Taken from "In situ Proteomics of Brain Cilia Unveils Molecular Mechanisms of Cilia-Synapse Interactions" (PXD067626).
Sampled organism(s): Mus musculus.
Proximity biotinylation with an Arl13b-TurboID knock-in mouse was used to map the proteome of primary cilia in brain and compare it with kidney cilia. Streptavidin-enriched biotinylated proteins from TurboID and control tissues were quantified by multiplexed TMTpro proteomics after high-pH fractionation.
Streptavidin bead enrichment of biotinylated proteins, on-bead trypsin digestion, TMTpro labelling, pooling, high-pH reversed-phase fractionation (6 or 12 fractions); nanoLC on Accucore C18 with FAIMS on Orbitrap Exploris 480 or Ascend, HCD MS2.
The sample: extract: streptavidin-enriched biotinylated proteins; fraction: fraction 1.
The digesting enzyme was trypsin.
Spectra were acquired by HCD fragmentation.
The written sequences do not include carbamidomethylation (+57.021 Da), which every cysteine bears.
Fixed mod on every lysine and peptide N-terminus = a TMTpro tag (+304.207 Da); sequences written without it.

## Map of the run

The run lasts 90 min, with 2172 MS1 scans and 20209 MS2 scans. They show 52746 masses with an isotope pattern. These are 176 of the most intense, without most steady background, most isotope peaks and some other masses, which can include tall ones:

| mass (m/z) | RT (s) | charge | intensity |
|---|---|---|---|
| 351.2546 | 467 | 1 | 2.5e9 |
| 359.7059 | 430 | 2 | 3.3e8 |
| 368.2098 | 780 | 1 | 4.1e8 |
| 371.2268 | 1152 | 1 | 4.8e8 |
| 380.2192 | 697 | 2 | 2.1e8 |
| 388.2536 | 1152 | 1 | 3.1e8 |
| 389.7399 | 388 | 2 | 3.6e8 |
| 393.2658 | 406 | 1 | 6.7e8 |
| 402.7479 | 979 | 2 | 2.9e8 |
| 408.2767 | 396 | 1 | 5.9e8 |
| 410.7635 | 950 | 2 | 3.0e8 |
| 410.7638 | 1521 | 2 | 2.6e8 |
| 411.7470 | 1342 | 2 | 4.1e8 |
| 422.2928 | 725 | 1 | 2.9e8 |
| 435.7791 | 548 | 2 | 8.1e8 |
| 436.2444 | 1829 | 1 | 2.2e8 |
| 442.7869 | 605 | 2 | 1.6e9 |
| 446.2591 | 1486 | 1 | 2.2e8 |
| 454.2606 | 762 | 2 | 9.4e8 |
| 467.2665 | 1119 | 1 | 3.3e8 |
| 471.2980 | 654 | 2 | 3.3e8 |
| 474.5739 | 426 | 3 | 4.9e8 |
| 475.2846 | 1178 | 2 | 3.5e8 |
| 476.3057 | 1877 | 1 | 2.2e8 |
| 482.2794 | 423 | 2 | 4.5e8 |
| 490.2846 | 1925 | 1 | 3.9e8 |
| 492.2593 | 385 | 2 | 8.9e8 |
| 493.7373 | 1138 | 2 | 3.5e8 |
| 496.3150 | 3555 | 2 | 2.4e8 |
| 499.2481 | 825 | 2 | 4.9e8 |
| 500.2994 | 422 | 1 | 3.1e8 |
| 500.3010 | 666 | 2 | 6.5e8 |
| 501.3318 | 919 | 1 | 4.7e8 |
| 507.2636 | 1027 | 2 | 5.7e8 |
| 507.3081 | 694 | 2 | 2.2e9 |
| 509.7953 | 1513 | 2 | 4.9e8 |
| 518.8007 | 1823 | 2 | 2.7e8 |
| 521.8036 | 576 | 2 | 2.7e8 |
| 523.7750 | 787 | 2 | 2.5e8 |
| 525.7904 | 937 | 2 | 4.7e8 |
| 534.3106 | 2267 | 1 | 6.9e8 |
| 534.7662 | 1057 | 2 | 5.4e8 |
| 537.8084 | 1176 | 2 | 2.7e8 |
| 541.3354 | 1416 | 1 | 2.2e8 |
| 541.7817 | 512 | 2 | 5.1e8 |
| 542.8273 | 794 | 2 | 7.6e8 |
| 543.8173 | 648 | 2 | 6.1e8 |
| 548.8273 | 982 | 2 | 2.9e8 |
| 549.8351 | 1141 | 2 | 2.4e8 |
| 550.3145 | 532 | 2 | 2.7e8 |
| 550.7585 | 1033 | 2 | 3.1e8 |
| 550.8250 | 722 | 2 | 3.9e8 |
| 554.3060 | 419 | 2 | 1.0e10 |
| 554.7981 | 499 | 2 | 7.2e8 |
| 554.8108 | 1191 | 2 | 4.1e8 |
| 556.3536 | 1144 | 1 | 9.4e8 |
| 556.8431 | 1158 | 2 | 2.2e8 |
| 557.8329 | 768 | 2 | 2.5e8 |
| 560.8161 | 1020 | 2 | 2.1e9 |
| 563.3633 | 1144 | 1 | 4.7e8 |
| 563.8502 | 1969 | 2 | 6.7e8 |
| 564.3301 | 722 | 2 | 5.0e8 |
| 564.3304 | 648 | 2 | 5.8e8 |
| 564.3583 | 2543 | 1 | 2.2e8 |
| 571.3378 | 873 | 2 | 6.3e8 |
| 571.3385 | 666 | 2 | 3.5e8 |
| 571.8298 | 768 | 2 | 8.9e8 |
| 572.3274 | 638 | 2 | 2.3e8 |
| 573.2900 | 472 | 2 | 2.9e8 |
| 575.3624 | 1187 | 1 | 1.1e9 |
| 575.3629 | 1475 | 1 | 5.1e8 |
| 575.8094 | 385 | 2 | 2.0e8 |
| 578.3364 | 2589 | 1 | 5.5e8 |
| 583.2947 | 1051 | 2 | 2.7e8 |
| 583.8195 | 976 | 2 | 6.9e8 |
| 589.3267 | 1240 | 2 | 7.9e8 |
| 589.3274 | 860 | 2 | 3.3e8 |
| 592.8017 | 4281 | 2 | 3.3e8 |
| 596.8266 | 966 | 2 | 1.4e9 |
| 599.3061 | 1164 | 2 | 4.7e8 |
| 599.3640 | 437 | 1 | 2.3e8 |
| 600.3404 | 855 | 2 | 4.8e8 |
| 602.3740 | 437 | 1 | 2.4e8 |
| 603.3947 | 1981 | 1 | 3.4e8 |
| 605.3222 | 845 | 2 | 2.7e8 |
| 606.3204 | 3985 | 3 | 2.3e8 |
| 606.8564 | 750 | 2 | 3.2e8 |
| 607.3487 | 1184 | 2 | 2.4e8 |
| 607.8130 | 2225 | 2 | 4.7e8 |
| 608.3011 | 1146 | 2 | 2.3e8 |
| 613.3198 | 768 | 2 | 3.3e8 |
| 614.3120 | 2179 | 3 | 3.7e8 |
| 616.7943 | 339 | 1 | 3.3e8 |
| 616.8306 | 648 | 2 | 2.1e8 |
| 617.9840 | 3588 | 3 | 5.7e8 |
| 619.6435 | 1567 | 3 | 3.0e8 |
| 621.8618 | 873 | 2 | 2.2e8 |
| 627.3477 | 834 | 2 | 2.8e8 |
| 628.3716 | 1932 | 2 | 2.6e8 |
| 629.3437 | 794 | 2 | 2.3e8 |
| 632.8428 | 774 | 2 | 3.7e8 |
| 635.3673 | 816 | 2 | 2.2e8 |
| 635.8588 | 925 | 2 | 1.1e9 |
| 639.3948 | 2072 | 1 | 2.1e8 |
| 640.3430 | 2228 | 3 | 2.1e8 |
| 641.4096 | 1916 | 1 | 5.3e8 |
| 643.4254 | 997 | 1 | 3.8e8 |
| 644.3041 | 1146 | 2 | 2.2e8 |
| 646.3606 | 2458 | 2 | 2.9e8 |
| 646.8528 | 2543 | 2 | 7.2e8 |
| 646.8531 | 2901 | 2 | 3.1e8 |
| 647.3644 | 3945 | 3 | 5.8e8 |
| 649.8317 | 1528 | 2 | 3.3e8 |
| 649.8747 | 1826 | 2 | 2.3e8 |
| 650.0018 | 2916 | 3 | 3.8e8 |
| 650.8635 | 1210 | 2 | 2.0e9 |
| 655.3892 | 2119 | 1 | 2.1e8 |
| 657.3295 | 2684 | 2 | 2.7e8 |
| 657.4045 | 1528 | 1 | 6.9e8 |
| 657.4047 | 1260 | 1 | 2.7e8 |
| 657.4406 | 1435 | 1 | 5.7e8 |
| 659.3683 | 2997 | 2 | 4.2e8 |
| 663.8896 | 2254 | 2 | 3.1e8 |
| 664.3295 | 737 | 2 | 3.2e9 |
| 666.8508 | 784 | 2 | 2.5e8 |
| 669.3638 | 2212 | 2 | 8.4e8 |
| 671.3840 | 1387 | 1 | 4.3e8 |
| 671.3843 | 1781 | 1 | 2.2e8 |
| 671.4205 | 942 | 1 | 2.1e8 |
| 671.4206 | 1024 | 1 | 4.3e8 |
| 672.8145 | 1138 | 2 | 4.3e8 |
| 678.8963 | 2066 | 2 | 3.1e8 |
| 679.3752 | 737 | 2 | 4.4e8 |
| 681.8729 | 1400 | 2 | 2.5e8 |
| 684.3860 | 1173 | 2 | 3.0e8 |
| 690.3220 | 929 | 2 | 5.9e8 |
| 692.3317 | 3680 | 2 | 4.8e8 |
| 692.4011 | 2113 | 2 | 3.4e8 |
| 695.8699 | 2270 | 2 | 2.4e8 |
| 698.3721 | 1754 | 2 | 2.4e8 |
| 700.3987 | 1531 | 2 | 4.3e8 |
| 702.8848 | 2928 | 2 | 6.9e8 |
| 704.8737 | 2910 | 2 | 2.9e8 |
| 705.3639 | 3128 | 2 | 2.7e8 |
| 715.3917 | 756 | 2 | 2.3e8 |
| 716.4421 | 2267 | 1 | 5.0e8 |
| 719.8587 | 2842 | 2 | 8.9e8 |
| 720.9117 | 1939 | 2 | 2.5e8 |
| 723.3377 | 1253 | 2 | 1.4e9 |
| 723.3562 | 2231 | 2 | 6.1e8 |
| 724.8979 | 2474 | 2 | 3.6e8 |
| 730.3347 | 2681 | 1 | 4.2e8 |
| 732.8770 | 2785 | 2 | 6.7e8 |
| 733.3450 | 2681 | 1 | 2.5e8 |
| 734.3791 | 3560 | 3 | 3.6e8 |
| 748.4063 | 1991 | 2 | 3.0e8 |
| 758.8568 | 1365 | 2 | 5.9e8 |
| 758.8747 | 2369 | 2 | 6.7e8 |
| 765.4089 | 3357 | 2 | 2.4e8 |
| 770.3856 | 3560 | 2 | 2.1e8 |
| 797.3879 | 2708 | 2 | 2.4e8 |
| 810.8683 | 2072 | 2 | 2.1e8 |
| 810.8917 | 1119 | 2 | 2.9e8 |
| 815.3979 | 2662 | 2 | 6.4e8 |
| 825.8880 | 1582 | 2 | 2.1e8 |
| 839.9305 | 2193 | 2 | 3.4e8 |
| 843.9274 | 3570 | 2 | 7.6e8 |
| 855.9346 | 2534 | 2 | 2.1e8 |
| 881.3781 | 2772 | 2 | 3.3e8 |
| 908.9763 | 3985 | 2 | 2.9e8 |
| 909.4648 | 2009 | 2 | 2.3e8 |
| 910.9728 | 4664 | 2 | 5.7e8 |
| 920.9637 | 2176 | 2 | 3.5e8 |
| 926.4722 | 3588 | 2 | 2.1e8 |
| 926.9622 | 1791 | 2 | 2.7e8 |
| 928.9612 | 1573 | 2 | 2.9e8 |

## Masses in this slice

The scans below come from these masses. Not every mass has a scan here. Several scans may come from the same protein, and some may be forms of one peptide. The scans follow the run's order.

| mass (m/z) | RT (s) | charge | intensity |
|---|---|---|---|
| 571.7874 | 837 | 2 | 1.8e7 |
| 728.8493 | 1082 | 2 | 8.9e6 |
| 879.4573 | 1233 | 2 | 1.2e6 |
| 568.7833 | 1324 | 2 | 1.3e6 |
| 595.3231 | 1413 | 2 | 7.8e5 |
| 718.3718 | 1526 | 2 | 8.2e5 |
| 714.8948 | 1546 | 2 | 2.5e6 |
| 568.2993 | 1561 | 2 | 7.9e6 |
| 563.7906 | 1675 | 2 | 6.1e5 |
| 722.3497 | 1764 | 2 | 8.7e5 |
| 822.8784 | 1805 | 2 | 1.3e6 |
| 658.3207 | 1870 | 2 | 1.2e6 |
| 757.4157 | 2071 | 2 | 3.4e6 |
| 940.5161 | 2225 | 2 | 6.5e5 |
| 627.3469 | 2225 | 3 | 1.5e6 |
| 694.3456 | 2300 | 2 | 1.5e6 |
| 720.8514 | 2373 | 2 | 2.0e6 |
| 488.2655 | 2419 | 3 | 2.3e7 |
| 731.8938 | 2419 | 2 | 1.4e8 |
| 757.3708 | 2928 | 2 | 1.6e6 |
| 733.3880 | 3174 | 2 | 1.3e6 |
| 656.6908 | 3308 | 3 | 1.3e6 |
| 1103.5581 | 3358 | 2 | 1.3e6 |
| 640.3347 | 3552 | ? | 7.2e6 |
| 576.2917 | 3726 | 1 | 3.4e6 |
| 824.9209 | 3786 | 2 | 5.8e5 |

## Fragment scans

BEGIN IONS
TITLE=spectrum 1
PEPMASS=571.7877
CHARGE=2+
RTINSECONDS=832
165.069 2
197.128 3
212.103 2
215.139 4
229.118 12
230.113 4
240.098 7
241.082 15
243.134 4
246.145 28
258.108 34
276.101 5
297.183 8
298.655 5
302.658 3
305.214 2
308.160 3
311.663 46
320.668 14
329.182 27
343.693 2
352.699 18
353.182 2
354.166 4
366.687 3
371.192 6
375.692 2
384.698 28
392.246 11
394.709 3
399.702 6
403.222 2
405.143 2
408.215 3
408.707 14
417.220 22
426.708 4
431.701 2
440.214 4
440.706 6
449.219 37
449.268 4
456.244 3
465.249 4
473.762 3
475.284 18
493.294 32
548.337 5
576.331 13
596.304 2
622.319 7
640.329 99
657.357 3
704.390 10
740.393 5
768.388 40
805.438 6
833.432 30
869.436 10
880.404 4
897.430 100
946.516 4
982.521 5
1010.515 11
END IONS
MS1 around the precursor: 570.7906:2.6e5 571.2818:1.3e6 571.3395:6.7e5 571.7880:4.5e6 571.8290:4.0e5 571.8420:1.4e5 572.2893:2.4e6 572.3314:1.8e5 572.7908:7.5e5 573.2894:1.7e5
Explained peaks: 215.14 (int. EL-CO); 229.12 (y2-NH3); 230.11 (int. QE-CO); 240.10 (int. QE-H2O); 243.13 (int. EL); 246.15 (y2); 258.11 (int. QE); 276.10 (int. M(ox)Q); 305.21 (intact tag); 353.18 (int. QEL-H2O); 371.19 (int. QEL); 392.25 (b1); 405.14 (int. M(ox)QE); 475.28 (b2-H2O); 493.29 (b2); 576.33 (b3-CH4SO); 622.32 (b3-H2O); 640.33 (b3); 704.39 (b4-CH4SO); 740.39 (a4); 768.39 (b4); 833.43 (b5-CH4SO); 869.44 (a5); 880.40 (b5-NH3); 897.43 (b5); 946.52 (b6-CH4SO); 982.52 (a6); 1010.52 (b6)
Peptide: STM(ox)QELN (firm)

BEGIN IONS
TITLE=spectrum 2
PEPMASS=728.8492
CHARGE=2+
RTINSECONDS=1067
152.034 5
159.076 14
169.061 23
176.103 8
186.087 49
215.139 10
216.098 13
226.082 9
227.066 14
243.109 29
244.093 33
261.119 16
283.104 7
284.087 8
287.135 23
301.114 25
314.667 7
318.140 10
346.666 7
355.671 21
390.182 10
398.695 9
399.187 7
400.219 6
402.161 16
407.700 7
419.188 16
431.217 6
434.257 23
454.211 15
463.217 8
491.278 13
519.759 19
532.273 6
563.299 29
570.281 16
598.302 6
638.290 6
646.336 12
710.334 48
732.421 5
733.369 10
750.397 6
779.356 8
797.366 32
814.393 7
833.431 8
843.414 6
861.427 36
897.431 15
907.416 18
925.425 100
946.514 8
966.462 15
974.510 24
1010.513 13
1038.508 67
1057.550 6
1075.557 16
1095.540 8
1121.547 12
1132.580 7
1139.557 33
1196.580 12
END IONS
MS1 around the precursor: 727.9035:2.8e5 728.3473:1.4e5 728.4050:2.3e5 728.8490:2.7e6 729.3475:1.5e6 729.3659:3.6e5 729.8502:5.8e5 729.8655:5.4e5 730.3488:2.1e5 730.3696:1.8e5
Explained peaks: 159.08 (int. TG); 186.09 (int. GQ); 215.14 (int. LT); 216.10 (int. SQ); 243.11 (y2-H2O); 244.09 (y2-NH3); 261.12 (y2); 287.14 (int. TGQ); 301.11 (y3-NH3); 318.14 (y3); 400.22 (int. QLTG); 402.16 (y4-NH3); 419.19 (y4); 434.26 (b1); 532.27 (y5); 563.30 (b2); 646.34 (b3-CH4SO); 710.33 (b3); 733.37 (b4-CH4SO); 779.36 (b4-H2O); 797.37 (b4); 861.43 (b5-CH4SO); 897.43 (a5); 907.42 (b5-H2O); 925.43 (b5); 974.51 (b6-CH4SO); 1010.51 (a6); 1038.51 (b6); 1075.56 (b7-CH4SO); 1121.55 (b7-H2O); 1132.58 (b8-CH4SO); 1139.56 (b7); 1196.58 (b8)
Peptide: EEM(ox)SQLTGQN (firm)

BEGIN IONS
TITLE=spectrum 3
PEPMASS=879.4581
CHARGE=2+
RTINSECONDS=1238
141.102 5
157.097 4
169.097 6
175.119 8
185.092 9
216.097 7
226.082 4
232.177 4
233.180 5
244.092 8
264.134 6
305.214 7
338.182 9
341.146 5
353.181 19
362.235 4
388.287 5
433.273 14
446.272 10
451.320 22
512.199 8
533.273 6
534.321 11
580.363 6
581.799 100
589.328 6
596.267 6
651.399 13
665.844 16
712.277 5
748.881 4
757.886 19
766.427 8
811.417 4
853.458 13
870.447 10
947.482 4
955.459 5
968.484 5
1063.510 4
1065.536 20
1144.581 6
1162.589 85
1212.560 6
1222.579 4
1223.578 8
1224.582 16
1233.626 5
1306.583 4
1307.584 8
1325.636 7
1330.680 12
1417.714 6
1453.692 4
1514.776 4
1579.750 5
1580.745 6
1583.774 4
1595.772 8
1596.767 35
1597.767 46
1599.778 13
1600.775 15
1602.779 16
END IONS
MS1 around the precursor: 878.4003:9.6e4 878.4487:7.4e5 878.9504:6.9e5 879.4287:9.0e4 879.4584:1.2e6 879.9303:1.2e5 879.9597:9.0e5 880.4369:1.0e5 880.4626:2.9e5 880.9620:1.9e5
Explained peaks: 175.12 (y1); 305.21 (intact tag); 433.27 (b1); 446.27 (y4); 870.45 (precursor-H2O++); 955.46 (y8); 1212.56 (y10); 1325.64 (y11); 1453.69 (b10-NH3)
Peptide: QIQEHEQDSALR (good)

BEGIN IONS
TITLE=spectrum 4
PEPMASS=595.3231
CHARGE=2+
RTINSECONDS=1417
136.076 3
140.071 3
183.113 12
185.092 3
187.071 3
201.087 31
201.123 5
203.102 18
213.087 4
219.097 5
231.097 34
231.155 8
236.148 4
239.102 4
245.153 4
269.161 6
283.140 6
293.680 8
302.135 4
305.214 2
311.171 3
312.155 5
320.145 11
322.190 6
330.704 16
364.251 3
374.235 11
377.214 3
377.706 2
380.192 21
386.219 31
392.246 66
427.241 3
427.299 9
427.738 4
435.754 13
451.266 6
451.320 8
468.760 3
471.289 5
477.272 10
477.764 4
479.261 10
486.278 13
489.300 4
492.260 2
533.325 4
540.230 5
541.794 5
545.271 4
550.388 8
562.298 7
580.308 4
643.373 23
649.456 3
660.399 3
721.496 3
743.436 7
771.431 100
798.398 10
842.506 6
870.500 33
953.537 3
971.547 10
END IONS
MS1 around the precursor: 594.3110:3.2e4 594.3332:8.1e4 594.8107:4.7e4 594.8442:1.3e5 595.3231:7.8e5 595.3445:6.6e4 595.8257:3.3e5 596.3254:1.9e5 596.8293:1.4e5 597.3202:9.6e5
Explained peaks: 183.11 (int. VT-H2O); 201.09 (y2-H2O); 201.12 (int. VT); 203.10 (int. TE-CO); 213.09 (int. TE-H2O); 219.10 (y2); 231.10 (int. TE); 283.14 (int. PGQ); 302.14 (y3-H2O); 305.21 (intact tag); 320.15 (y3); 364.25 (a1); 380.19 (int. PPGQ); 392.25 (b1); 471.29 (b2-H2O); 479.26 (int. PPGQV); 489.30 (b2); 580.31 (int. PPGQVT); 643.37 (b4); 743.44 (a5); 771.43 (b5); 798.40 (y8); 842.51 (a6); 870.50 (b6); 953.54 (b7-H2O); 971.55 (b7)
Peptide: SPPGQVTEA (firm)

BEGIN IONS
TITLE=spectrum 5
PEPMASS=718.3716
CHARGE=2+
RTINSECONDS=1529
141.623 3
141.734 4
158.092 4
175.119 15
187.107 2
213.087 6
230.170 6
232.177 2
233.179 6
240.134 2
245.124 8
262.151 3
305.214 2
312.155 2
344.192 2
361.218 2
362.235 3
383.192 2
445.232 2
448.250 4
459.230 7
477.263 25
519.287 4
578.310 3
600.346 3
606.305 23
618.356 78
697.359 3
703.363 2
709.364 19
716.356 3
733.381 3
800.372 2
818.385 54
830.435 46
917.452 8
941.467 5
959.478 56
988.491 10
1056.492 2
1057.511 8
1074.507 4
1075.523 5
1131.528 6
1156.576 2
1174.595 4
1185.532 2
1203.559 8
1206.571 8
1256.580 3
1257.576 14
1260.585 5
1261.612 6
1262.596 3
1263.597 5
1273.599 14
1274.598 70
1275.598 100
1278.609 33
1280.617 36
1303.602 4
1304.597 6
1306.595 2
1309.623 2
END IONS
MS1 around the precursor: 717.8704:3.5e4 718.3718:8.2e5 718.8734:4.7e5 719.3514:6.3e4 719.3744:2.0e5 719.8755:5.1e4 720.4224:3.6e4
Explained peaks: 158.09 (y1-NH3); 175.12 (y1); 187.11 (int. SV); 213.09 (int. PD); 245.12 (y2-NH3); 262.15 (y2); 305.21 (intact tag); 312.16 (int. PDV); 344.19 (y3-NH3); 361.22 (y3); 362.24 (b1); 383.19 (int. PDVA); 448.25 (y4); 477.26 (b2); 519.29 (y5); 578.31 (a3); 600.35 (y6-H2O); 606.31 (b3); 618.36 (y6); 703.36 (b4); 709.36 (precursor-H2O++); 716.36 (y7-NH3); 733.38 (y7); 800.37 (b5-H2O); 818.39 (b5); 830.44 (y8); 917.45 (b6); 941.47 (y9-H2O); 959.48 (y9); 988.49 (b7); 1056.49 (y10-H2O); 1057.51 (b8-H2O); 1074.51 (y10); 1075.52 (b8); 1156.58 (b9-H2O); 1174.60 (b9); 1261.61 (b10)
Peptide: GDEPDVASVSR (firm)

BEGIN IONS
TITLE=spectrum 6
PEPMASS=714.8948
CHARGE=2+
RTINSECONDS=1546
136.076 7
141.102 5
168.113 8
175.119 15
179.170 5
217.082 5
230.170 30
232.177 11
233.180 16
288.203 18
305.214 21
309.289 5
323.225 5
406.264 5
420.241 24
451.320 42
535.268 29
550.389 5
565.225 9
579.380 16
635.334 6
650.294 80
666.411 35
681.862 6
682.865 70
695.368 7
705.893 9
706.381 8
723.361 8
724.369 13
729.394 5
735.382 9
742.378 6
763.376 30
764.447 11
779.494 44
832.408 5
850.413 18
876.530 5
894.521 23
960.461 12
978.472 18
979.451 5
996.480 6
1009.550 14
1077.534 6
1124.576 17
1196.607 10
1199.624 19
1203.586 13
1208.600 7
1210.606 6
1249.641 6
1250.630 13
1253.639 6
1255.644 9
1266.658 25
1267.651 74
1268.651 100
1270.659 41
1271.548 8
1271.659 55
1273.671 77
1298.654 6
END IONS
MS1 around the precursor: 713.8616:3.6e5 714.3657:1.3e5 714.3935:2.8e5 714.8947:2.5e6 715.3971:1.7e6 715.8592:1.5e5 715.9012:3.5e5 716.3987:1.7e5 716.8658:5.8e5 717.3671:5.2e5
Explained peaks: 305.21 (intact tag); 420.24 (b1); 451.32 (y1); 535.27 (b2); 579.38 (y2); 650.29 (b3); 666.41 (y3); 705.89 (precursor-H2O++); 706.38 (precursor-NH3++); 735.38 (a4); 763.38 (b4); 779.49 (y4); 832.41 (b5-H2O); 850.41 (b5); 894.52 (y5); 960.46 (b6-H2O); 978.47 (b6); 1009.55 (y6)
Peptide: DDDISQK (firm)

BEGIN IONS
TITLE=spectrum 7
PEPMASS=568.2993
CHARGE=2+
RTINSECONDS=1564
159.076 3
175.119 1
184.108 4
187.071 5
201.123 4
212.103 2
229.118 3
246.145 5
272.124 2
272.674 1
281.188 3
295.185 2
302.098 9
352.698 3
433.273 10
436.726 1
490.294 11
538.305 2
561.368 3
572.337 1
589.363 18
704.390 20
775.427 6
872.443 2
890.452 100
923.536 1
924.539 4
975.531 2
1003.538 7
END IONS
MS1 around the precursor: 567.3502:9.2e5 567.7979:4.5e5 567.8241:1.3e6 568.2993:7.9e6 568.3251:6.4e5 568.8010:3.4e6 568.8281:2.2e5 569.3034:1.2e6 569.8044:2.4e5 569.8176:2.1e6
Explained peaks: 159.08 (int. DA-CO); 187.07 (int. DA); 229.12 (y2-NH3); 246.15 (y2); 272.12 (int. GVD); 302.10 (int. DAD); 433.27 (b1); 490.29 (b2); 561.37 (a3); 572.34 (b3-NH3); 589.36 (b3); 704.39 (b4); 775.43 (b5); 872.44 (b6-H2O); 890.45 (b6); 1003.54 (b7)
Peptide: QGVDADIN (firm)

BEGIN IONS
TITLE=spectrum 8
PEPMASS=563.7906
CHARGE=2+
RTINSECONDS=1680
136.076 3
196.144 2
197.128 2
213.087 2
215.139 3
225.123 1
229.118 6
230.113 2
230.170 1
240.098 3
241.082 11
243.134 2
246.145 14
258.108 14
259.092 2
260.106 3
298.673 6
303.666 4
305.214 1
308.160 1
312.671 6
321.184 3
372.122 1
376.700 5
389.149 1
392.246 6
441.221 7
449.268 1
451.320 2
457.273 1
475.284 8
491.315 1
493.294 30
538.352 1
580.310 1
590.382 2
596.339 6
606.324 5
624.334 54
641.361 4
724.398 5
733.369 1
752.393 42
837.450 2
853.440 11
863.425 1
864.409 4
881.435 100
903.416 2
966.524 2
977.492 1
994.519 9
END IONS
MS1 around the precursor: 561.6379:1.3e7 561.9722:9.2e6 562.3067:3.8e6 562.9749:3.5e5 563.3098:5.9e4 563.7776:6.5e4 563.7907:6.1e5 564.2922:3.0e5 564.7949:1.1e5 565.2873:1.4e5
Against scan 1, the neutral mass is about 15.99 Da lighter. Shared peaks include that scan's b1, b2 and y2. Shifted by that mass: that scan's b3 to 624.33, b4 to 752.39, b5 to 881.44, b6 to 994.52.
Explained peaks: 215.14 (int. EL-CO); 225.12 (int. EL-H2O); 229.12 (y2-NH3); 230.11 (int. QE-CO); 240.10 (int. QE-H2O); 243.13 (int. EL); 246.15 (y2); 258.11 (int. QE); 260.11 (int. MQ); 305.21 (intact tag); 389.15 (int. MQE); 392.25 (b1); 475.28 (b2-H2O); 493.29 (b2); 596.34 (a3); 606.32 (b3-H2O); 624.33 (b3); 724.40 (a4); 752.39 (b4); 853.44 (a5); 863.43 (b5-H2O); 864.41 (b5-NH3); 881.44 (b5); 966.52 (a6); 977.49 (b6-NH3); 994.52 (b6)
Peptide: STMQELN (firm)

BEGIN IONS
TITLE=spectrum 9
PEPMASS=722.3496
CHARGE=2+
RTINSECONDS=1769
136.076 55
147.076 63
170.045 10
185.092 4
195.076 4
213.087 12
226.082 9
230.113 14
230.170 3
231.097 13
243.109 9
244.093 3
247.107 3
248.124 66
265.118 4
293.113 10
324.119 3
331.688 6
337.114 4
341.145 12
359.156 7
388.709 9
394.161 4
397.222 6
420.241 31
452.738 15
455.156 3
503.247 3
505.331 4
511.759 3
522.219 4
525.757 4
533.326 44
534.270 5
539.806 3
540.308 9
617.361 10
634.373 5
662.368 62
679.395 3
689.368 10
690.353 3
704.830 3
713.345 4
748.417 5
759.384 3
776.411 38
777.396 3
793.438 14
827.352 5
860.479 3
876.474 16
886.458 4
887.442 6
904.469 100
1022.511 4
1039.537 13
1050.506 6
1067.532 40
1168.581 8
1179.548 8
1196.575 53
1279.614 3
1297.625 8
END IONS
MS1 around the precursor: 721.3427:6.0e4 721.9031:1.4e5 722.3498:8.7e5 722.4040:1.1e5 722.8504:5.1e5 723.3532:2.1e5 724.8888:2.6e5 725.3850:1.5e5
Explained peaks: 136.08 (Imm-Y); 147.08 (y1); 226.08 (int. EN-H2O); 230.11 (y2-H2O); 231.10 (y2-NH3); 243.11 (int. NQ); 244.09 (int. EN); 248.12 (y2); 265.12 (int. YE-CO); 293.11 (int. YE); 359.16 (y3-H2O); 394.16 (int. YET); 420.24 (b1); 505.33 (a2); 522.22 (y4-H2O); 533.33 (b2); 634.37 (a3); 662.37 (b3); 713.35 (precursor-H2O++); 748.42 (a4); 759.38 (b4-NH3); 776.41 (b4); 876.47 (a5); 886.46 (b5-H2O); 887.44 (b5-NH3); 904.47 (b5); 1039.54 (a6); 1050.51 (b6-NH3); 1067.53 (b6); 1168.58 (a7); 1179.55 (b7-NH3); 1196.58 (b7); 1279.61 (b8-H2O); 1297.63 (b8)
Peptide: DIENQYETQ (firm)

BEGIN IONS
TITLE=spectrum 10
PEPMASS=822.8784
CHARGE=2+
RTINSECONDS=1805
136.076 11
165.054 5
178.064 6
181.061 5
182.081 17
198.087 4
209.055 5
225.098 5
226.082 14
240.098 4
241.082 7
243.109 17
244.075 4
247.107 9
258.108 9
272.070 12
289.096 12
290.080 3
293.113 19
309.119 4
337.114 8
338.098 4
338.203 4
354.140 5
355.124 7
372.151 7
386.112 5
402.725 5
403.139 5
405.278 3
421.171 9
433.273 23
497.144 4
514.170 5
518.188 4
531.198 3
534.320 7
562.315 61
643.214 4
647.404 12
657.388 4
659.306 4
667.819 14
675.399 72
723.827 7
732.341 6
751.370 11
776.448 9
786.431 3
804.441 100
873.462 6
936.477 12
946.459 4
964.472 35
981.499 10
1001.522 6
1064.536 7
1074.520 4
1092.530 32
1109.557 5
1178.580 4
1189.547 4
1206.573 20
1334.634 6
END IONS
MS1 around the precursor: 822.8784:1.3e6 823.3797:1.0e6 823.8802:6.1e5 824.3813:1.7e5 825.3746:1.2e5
Explained peaks: 136.08 (Imm-Y); 182.08 (y1); 240.10 (int. QE-H2O); 243.11 (int. QN); 258.11 (int. QE); 272.07 (int. EC-H2O); 289.10 (int. CQ); 290.08 (int. EC); 293.11 (y2-H2O); 354.14 (int. NQE-H2O); 372.15 (int. NQE); 403.14 (int. CQN); 405.28 (a1); 421.17 (y3-H2O); 433.27 (b1); 531.20 (int. CQNQ); 534.32 (a2); 562.32 (b2); 647.40 (a3); 657.39 (b3-H2O); 675.40 (b3); 776.45 (a4); 786.43 (b4-H2O); 804.44 (b4); 936.48 (a5); 946.46 (b5-H2O); 964.47 (b5); 1064.54 (a6); 1074.52 (b6-H2O); 1092.53 (b6); 1178.58 (a7); 1189.55 (b7-NH3); 1206.57 (b7); 1334.63 (b8)
Peptide: QEIECQNQEY (firm)

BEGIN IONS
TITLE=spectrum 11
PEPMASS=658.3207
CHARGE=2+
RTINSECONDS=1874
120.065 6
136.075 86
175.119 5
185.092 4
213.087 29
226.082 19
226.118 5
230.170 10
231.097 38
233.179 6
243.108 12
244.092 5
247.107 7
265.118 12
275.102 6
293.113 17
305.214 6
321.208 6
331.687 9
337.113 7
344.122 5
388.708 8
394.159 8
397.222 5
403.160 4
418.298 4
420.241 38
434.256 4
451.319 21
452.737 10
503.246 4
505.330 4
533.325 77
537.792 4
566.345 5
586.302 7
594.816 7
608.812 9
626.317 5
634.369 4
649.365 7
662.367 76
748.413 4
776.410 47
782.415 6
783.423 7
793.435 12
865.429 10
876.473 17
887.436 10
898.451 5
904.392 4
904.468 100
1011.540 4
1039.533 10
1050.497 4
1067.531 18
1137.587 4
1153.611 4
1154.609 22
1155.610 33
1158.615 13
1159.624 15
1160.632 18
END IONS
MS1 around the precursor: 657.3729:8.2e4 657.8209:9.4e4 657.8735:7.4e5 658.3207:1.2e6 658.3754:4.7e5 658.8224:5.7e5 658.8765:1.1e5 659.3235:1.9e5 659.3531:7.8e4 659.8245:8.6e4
Relative to scan 9, the neutral mass is about 128.06 Da lighter. Shared peaks include scan 9's b1, b2, b3, b4, b5 and b6. Moved by the same mass: scan 9's y2 to 120.07 (y1 here).
Explained peaks: 120.07 (y1); 136.08 (Imm-Y); 226.08 (int. EN-H2O); 231.10 (y2-H2O); 243.11 (int. NQ); 244.09 (int. EN); 265.12 (int. YE-CO); 275.10 (int. YE-H2O); 293.11 (int. YE); 305.21 (intact tag); 394.16 (y3-H2O); 420.24 (b1); 505.33 (a2); 533.33 (b2); 634.37 (a3); 662.37 (b3); 748.41 (a4); 776.41 (b4); 876.47 (a5); 887.44 (b5-NH3); 904.47 (b5); 1039.53 (a6); 1050.50 (b6-NH3); 1067.53 (b6)
Peptide: DIENQYET (firm)

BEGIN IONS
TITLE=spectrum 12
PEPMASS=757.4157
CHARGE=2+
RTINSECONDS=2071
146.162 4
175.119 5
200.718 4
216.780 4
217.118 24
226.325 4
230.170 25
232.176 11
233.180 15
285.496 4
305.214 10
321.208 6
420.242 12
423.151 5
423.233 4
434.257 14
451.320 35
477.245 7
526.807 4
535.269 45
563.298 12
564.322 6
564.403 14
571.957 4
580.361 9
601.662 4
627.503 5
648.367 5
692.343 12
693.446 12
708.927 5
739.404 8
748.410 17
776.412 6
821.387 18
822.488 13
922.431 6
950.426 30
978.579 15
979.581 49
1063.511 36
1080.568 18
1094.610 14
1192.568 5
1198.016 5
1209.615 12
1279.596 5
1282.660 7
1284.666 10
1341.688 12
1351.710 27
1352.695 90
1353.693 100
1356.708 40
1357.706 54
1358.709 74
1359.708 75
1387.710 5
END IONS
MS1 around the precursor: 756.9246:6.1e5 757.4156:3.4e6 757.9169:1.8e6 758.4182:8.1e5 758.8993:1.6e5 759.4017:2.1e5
Explained peaks: 305.21 (intact tag); 434.26 (b1); 451.32 (y1); 563.30 (b2); 564.40 (y2); 692.34 (b3); 693.45 (y3); 748.41 (precursor-H2O++); 821.39 (b4); 822.49 (y4); 922.43 (a5); 950.43 (b5); 1063.51 (b6); 1080.57 (y6)
Peptide: EEEEELK (tentative); alternatively EEEEEIK (tentative)

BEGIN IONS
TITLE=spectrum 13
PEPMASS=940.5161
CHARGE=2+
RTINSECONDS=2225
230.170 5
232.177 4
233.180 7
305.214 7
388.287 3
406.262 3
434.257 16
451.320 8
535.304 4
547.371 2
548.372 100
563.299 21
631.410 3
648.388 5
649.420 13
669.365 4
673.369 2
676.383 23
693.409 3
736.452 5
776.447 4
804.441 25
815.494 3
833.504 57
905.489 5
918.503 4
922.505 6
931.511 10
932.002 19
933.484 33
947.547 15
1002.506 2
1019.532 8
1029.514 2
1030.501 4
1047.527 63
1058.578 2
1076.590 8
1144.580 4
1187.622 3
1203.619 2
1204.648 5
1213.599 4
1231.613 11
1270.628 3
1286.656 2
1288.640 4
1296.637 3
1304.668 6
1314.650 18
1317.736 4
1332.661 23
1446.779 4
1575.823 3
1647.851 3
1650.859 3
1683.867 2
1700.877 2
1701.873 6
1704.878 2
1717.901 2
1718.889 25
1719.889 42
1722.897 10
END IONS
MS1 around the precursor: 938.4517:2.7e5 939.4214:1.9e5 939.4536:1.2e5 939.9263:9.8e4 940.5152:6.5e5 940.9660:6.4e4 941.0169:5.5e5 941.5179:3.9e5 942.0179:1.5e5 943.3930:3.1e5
Explained peaks: 305.21 (intact tag); 406.26 (a1); 434.26 (b1); 451.32 (y1); 535.30 (a2); 548.37 (y2); 563.30 (b2); 631.41 (y3-H2O); 648.39 (a3); 649.42 (y3); 676.38 (b3); 736.45 (y4); 776.45 (a4); 804.44 (b4); 815.49 (y5-H2O); 833.50 (y5); 905.49 (a5); 931.51 (precursor-H2O++); 932.00 (precursor-NH3++); 933.48 (b5); 947.55 (y6); 1019.53 (a6); 1029.51 (b6-H2O); 1030.50 (b6-NH3); 1047.53 (b6); 1058.58 (y7-H2O); 1076.59 (y7); 1144.58 (b7); 1187.62 (y8-NH3); 1203.62 (a8); 1204.65 (y8); 1213.60 (b8-H2O); 1231.61 (b8); 1304.67 (a9); 1314.65 (b9-H2O); 1317.74 (y9); 1332.66 (b9); 1446.78 (y10)
Peptide: EELQENPSTPK (firm)

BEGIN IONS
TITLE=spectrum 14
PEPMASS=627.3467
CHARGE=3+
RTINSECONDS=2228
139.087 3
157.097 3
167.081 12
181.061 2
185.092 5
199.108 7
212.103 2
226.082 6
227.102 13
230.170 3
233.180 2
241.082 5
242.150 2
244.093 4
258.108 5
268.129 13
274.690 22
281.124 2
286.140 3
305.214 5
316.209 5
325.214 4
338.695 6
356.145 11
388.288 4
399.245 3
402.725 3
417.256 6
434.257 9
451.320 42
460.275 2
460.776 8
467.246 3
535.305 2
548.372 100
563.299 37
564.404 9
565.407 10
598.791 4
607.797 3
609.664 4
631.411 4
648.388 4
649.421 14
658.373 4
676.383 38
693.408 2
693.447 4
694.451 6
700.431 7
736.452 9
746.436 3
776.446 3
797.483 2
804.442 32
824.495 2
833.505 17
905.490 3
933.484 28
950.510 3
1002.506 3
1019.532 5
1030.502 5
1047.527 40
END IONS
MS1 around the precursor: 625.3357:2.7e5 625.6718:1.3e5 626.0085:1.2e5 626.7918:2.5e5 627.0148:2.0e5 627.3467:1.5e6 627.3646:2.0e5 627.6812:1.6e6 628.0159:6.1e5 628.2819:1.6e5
The same neutral mass as scan 13, at another charge and at about the same time. Shared peaks include that scan's b4, b5, b6, y1, y2, y3, y4 and y5.
Explained peaks: 157.10 (int. PS-CO); 167.08 (int. PS-H2O); 185.09 (int. PS); 199.11 (int. TP); 212.10 (int. NP); 226.08 (int. EN-H2O); 242.15 (int. LQ); 244.09 (int. EN); 258.11 (int. QE); 268.13 (int. PST-H2O); 274.69 (y2++); 286.14 (int. PST); 305.21 (intact tag); 316.21 (y3-H2O++); 325.21 (y3++); 417.26 (y5++); 434.26 (b1); 451.32 (y1); 535.31 (a2); 548.37 (y2); 563.30 (b2); 631.41 (y3-H2O); 648.39 (a3); 649.42 (y3); 658.37 (b3-H2O); 676.38 (b3); 736.45 (y4); 776.45 (a4); 804.44 (b4); 833.51 (y5); 905.49 (a5); 933.48 (b5); 1019.53 (a6); 1030.50 (b6-NH3); 1047.53 (b6)
Peptide: EELQENPSTPK (firm)

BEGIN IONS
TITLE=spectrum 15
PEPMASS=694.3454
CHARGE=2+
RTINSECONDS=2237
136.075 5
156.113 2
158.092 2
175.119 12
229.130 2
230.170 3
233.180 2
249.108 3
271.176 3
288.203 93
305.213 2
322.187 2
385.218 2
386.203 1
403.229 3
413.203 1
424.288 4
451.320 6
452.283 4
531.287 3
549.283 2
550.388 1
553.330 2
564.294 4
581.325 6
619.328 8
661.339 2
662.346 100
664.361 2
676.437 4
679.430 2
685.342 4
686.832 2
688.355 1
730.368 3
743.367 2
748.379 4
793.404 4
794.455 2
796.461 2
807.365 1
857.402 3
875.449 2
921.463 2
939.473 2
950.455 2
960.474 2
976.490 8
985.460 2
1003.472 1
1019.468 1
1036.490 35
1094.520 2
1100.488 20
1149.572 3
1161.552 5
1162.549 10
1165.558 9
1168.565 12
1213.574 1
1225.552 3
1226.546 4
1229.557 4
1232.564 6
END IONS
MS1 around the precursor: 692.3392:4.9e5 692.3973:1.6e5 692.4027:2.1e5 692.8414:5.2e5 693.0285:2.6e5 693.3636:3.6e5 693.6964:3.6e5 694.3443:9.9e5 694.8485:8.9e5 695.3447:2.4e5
Explained peaks: 158.09 (y1-NH3); 175.12 (y1); 271.18 (y2-NH3); 288.20 (y2); 305.21 (intact tag); 385.22 (y3-H2O); 386.20 (y3-NH3); 403.23 (y3); 424.29 (a1); 452.28 (b1); 531.29 (y4); 553.33 (a2); 581.33 (b2); 662.35 (precursor-CH4SO++); 664.36 (b3-CH4SO); 685.34 (precursor-H2O++); 743.37 (y6-CH4SO); 793.40 (b4-CH4SO); 807.37 (y6); 857.40 (b4); 921.46 (b5-CH4SO); 985.46 (b5); 1036.49 (b6-CH4SO); 1100.49 (b6); 1149.57 (b7-CH4SO); 1213.57 (b7)
Peptide: FEM(ox)EQN(deam)LR (firm)

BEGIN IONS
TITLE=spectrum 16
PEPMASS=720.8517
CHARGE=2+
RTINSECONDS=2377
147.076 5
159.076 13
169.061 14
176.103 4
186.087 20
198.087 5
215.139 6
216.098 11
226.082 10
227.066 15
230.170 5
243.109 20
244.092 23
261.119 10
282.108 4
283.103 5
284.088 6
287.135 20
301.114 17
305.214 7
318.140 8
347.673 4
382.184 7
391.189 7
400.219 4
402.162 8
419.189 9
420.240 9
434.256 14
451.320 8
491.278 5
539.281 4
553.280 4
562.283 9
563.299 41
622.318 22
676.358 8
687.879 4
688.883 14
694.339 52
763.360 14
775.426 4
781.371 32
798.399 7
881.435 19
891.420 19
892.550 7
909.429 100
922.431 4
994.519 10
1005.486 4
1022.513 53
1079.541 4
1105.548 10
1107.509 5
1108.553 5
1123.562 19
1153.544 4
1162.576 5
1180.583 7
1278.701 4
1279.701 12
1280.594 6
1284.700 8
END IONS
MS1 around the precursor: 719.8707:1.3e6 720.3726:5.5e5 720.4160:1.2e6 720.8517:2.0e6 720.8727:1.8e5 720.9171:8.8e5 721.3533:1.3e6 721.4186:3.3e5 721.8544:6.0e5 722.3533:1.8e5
Compared with scan 2, this peptide measures about 15.99 Da lighter. The peaks in common include scan 2's b1, b2, y2, y3 and y4. Moved by the same mass: that scan's b3 to 694.34, b4 to 781.37, b5 to 909.43, b6 to 1022.51, b7 to 1123.56.
Explained peaks: 159.08 (int. TG); 186.09 (int. GQ); 198.09 (int. SQ-H2O); 215.14 (int. LT); 216.10 (int. SQ); 243.11 (y2-H2O); 244.09 (y2-NH3); 261.12 (y2); 287.14 (int. TGQ); 301.11 (y3-NH3); 305.21 (intact tag); 318.14 (y3); 400.22 (int. QLTG); 402.16 (y4-NH3); 419.19 (y4); 434.26 (b1); 563.30 (b2); 694.34 (b3); 763.36 (b4-H2O); 781.37 (b4); 881.44 (a5); 891.42 (b5-H2O); 909.43 (b5); 994.52 (a6); 1005.49 (b6-NH3); 1022.51 (b6); 1105.55 (b7-H2O); 1123.56 (b7); 1162.58 (b8-H2O); 1180.58 (b8)
Peptide: EEMSQLTGQN (firm)

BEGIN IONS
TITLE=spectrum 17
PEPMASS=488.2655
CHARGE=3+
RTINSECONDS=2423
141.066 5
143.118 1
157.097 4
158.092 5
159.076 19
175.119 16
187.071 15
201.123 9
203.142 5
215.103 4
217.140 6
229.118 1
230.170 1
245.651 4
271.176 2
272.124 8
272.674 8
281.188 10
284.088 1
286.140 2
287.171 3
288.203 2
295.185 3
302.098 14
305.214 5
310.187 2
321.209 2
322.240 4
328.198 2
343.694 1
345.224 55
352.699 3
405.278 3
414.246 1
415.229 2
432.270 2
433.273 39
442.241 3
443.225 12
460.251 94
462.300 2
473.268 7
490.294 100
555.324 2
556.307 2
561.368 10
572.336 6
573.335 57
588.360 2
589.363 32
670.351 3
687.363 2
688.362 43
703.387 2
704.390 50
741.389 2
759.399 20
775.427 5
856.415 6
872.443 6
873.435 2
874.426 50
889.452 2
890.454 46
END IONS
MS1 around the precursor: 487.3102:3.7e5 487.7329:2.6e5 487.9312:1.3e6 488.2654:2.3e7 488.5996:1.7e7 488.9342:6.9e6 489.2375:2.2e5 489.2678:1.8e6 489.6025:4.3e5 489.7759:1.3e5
Against scan 7, this peptide measures about 327.19 Da heavier. Shared peaks include scan 7's b1, b2, b3, b4, b5 and b6. Moved by the same mass: scan 7's y2 to 573.34 (y5 here).
Explained peaks: 157.10 (int. GV); 158.09 (y1-NH3); 159.08 (int. DA-CO); 175.12 (y1); 187.07 (int. DA); 201.12 (int. DI-CO); 215.10 (int. VD); 229.12 (int. DI); 271.18 (y2-NH3); 272.12 (int. GVD); 286.14 (int. VDA); 287.17 (y5++); 288.20 (y2); 302.10 (int. DAD); 305.21 (intact tag); 328.20 (y3-NH3); 345.22 (y3); 405.28 (a1); 433.27 (b1); 442.24 (y4-H2O); 443.23 (y4-NH3); 460.25 (y4); 462.30 (a2); 473.27 (b2-NH3); 490.29 (b2); 556.31 (y5-NH3); 561.37 (a3); 572.34 (b3-NH3); 573.34 (y5); 589.36 (b3); 670.35 (y6-H2O); 687.36 (b4-NH3); 688.36 (y6); 704.39 (b4); 741.39 (y7-H2O); 759.40 (y7); 775.43 (b5); 856.42 (y8-H2O); 872.44 (b6-H2O); 874.43 (y8); 890.45 (b6)
Peptide: QGVDADIN(deam)GLR (firm)

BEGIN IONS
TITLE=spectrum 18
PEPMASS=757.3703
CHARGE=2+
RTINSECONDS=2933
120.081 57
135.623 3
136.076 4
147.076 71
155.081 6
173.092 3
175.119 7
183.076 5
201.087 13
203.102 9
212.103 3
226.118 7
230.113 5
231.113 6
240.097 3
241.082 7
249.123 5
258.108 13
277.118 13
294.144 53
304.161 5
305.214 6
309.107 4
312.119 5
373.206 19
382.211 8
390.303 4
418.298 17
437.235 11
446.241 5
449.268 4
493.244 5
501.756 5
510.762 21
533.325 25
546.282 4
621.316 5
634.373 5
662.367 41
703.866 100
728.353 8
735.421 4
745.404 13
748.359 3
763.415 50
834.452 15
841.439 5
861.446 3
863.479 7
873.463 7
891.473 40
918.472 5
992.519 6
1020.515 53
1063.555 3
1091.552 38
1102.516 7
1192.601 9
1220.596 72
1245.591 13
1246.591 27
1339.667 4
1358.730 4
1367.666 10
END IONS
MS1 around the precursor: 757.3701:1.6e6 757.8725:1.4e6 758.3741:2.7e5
Explained peaks: 120.08 (Imm-F); 147.08 (y1); 173.09 (int. EA-CO); 183.08 (int. EA-H2O); 201.09 (int. EA); 212.10 (int. TQ-H2O); 230.11 (int. TQ); 240.10 (int. QE-H2O); 258.11 (int. QE); 277.12 (y2-NH3); 294.14 (y2); 305.21 (intact tag); 390.30 (a1); 418.30 (b1); 533.33 (b2); 634.37 (a3); 662.37 (b3); 735.42 (a4); 745.40 (b4-H2O); 748.36 (precursor-H2O++); 763.42 (b4); 863.48 (a5); 873.46 (b5-H2O); 891.47 (b5); 992.52 (a6); 1020.52 (b6); 1063.56 (a7); 1091.55 (b7); 1192.60 (a8); 1220.60 (b8); 1339.67 (a9); 1367.67 (b9)
Peptide: LDETQEAEFQ (firm)

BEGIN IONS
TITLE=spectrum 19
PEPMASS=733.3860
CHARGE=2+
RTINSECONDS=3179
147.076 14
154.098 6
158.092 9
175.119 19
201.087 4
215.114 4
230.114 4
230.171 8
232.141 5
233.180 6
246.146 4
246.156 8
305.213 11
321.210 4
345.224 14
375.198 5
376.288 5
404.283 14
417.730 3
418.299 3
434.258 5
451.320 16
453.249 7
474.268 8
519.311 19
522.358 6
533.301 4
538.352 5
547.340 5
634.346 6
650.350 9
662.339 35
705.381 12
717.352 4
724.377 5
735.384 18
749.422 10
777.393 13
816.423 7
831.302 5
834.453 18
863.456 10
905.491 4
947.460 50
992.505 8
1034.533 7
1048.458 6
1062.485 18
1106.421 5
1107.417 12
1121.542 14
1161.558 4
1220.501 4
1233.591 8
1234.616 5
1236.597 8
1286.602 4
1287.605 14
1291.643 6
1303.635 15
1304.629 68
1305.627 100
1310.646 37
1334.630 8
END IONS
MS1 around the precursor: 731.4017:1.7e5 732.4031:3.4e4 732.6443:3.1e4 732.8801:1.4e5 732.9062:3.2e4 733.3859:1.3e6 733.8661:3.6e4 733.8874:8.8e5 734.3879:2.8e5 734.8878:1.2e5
Explained peaks: 158.09 (y1-NH3); 175.12 (y1); 215.11 (y2-NH3); 232.14 (y2); 305.21 (intact tag); 345.22 (y3); 376.29 (a1); 404.28 (b1); 474.27 (y4); 519.31 (b2); 650.35 (b3); 717.35 (y6); 724.38 (precursor-H2O++); 749.42 (b4); 816.42 (y7); 863.46 (b5); 947.46 (y8); 992.51 (b6); 1062.49 (y9); 1121.54 (b7); 1234.62 (b8); 1291.64 (b9)
Peptide: VDMVNEEIGR (firm)

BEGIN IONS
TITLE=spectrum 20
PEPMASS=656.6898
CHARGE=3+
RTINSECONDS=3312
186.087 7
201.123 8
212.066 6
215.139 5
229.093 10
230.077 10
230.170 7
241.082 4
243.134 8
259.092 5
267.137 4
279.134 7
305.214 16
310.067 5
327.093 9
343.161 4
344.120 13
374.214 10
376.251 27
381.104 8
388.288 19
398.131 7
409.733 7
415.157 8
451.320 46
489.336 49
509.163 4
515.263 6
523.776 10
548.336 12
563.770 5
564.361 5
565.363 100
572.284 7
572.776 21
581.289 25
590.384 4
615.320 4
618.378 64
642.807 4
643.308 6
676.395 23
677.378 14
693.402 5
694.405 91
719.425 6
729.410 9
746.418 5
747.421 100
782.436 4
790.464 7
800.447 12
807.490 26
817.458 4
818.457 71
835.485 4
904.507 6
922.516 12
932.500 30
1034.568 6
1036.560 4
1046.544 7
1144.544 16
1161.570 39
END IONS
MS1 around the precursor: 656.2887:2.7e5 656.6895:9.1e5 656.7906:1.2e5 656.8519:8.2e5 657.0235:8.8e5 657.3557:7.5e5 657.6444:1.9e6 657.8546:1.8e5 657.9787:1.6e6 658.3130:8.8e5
Explained peaks: 186.09 (int. AN); 215.14 (int. LE-CO); 229.09 (int. NN); 230.08 (int. ND); 241.08 (int. EE-H2O); 243.13 (int. LE); 259.09 (int. EE); 305.21 (intact tag); 343.16 (int. NDL); 344.12 (int. NND); 376.25 (b1); 415.16 (int. ANND); 451.32 (y1); 489.34 (b2); 548.34 (y2-NH3); 565.36 (y2); 590.38 (a3); 618.38 (b3); 676.40 (y3-H2O); 677.38 (y3-NH3); 694.41 (y3); 719.43 (a4); 729.41 (b4-H2O); 747.42 (b4); 790.46 (y4-NH3); 800.45 (b5-H2O); 807.49 (y4); 818.46 (b5); 904.51 (y5-H2O); 922.52 (y5); 932.50 (b6); 1036.56 (y6); 1046.54 (b7); 1144.54 (b8-NH3); 1161.57 (b8)
Peptide: ALEEANNDLENK (firm)

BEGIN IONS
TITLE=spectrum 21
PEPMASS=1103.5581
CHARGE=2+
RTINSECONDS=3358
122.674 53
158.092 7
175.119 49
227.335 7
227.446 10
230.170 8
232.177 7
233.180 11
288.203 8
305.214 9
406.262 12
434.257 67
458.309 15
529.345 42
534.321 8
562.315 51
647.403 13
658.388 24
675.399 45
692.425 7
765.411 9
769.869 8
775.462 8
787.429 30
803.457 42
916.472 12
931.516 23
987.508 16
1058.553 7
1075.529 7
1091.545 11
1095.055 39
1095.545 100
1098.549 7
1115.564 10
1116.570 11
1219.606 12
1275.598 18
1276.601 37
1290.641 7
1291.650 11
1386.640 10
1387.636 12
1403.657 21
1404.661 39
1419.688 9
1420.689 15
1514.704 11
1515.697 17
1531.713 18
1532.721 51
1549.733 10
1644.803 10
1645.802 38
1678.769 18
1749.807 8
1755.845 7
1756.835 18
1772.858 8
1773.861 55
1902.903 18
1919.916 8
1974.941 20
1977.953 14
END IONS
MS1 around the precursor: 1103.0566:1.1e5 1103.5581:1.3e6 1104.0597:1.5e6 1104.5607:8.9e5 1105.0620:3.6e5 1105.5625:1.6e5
Explained peaks: 158.09 (y1-NH3); 175.12 (y1); 288.20 (y2); 305.21 (intact tag); 406.26 (a1); 434.26 (b1); 458.31 (y4); 529.35 (y5); 534.32 (a2); 562.32 (b2); 647.40 (a3); 658.39 (y6); 675.40 (b3); 775.46 (a4); 787.43 (y7); 803.46 (b4); 916.47 (y8); 931.52 (b5); 987.51 (y9); 1091.55 (b6); 1098.55 (y10-NH3); 1115.56 (y10); 1116.57 (y10 isotope); 1219.61 (b7); 1275.60 (y11); 1290.64 (b8); 1386.64 (y12-NH3); 1387.64 (y12-NH3 isotope); 1403.66 (y12); 1419.69 (b9); 1531.71 (y13); 1644.80 (y14); 1755.85 (y15-NH3); 1772.86 (y15)
Peptide: EQLQQCQAEEEAGLLR (firm)

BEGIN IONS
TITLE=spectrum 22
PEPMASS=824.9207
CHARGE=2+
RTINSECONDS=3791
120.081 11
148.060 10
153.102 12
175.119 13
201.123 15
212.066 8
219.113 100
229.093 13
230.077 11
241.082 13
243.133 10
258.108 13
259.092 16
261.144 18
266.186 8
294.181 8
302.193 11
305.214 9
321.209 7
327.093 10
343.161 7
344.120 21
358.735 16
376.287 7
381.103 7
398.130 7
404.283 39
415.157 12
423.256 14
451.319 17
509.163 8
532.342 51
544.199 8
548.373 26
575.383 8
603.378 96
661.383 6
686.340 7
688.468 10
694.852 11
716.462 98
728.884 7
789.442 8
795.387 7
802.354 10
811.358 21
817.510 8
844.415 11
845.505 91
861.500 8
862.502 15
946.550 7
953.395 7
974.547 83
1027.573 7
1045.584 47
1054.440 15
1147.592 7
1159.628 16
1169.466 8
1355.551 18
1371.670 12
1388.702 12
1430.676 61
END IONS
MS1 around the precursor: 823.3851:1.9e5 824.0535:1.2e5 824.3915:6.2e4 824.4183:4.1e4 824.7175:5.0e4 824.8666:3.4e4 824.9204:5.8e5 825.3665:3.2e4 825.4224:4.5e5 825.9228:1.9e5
Explained peaks: 148.06 (y1); 229.09 (int. NN); 230.08 (int. ND); 241.08 (int. EE-H2O); 243.13 (y2-H2O); 259.09 (int. EE); 261.14 (y2); 305.21 (intact tag); 343.16 (int. NDL); 344.12 (int. NND); 376.29 (a1); 404.28 (b1); 415.16 (int. ANND); 532.34 (b2); 575.38 (a3); 603.38 (b3); 688.47 (a4); 716.46 (b4); 817.51 (a5); 845.51 (b5); 946.55 (a6); 974.55 (b6); 1027.57 (b7-H2O); 1045.58 (b7); 1159.63 (b8); 1371.67 (b10-NH3); 1388.70 (b10)
Peptide: VQALEEANNDLE (firm)

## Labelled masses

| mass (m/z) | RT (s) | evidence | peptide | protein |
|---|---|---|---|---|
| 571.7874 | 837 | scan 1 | STM(ox)QELN | KRT9 of Homo sapiens (or a close relative), a contaminant |
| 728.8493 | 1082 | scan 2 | EEM(ox)SQLTGQN | KRT9 of Homo sapiens (or a close relative), a contaminant |
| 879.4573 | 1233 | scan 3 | QIQEHEQDSALR | Taok2 (or a close relative) |
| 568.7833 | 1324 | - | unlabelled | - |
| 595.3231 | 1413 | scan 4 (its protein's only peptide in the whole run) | SPPGQVTEA | Akr1b1 (rests on one peptide) |
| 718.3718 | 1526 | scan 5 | GDEPDVASVSR | Efl1 |
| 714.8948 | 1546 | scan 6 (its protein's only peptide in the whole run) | DDDISQK | Hccs (rests on one peptide) |
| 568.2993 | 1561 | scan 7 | QGVDADIN | KRT9 of Homo sapiens (or a close relative), a contaminant |
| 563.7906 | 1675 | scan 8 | STMQELN | KRT9 of Homo sapiens (or a close relative), a contaminant |
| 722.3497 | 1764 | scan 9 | DIENQYETQ | KRT9 of Homo sapiens (or a close relative), a contaminant |
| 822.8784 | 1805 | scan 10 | QEIECQNQEY | KRT9 of Homo sapiens (or a close relative), a contaminant |
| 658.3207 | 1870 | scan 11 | DIENQYET | KRT9 of Homo sapiens (or a close relative), a contaminant |
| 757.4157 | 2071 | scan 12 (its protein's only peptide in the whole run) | EEEEELK (I or L uncertain) | Sh3bp1 (or a close relative) (rests on one peptide) |
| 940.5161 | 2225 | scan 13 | EELQENPSTPK | Taok2 (or a close relative) |
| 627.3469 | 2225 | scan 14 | EELQENPSTPK | Taok2 (or a close relative) |
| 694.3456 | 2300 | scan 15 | FEM(ox)EQN(deam)LR | KRT9 of Homo sapiens (or a close relative), a contaminant |
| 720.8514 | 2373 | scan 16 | EEMSQLTGQN | KRT9 of Homo sapiens (or a close relative), a contaminant |
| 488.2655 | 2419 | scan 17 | QGVDADIN(deam)GLR | KRT9 of Homo sapiens (or a close relative), a contaminant |
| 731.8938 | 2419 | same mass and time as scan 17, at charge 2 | QGVDADIN(deam)GLR | KRT9 of Homo sapiens (or a close relative), a contaminant |
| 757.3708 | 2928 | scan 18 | LDETQEAEFQ | Taok2 (or a close relative) |
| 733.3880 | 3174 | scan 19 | VDMVNEEIGR | Efl1 |
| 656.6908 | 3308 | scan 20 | ALEEANNDLENK | KRT9 of Homo sapiens (or a close relative), a contaminant |
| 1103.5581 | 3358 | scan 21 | EQLQQCQAEEEAGLLR | Taok2 (or a close relative) |
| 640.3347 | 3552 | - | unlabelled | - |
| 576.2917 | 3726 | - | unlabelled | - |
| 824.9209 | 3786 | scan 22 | VQALEEANNDLE | KRT9 of Homo sapiens (or a close relative), a contaminant |

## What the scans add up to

- Scans 1, 2, 7, 8, 9, 10, 11, 15, 16, 17, 20 and 22: 10 peptides of Keratin, type I cytoskeletal 9 (KRT9, P35527, Homo sapiens), a common contaminant. These scans cover residues 155-161, 171-184, 243-261, 294-303, 340-348 and 428-437 of its 623 residues.
- Scans 3, 13, 14, 18 and 21: 4 peptides of Isoform 2 of Serine/threonine-protein kinase TAO2 (Taok2, Q6ZQ29-2). These scans cover residues 485-496, 603-613, 625-640 and 825-834 of its 1055 residues. Each could also come from a close relative.
- Scans 5 and 19: 2 peptides of Elongation factor-like GTPase 1 (Efl1, Q8C0D5). These scans cover residues 482-492 and 702-711 of its 1127 residues.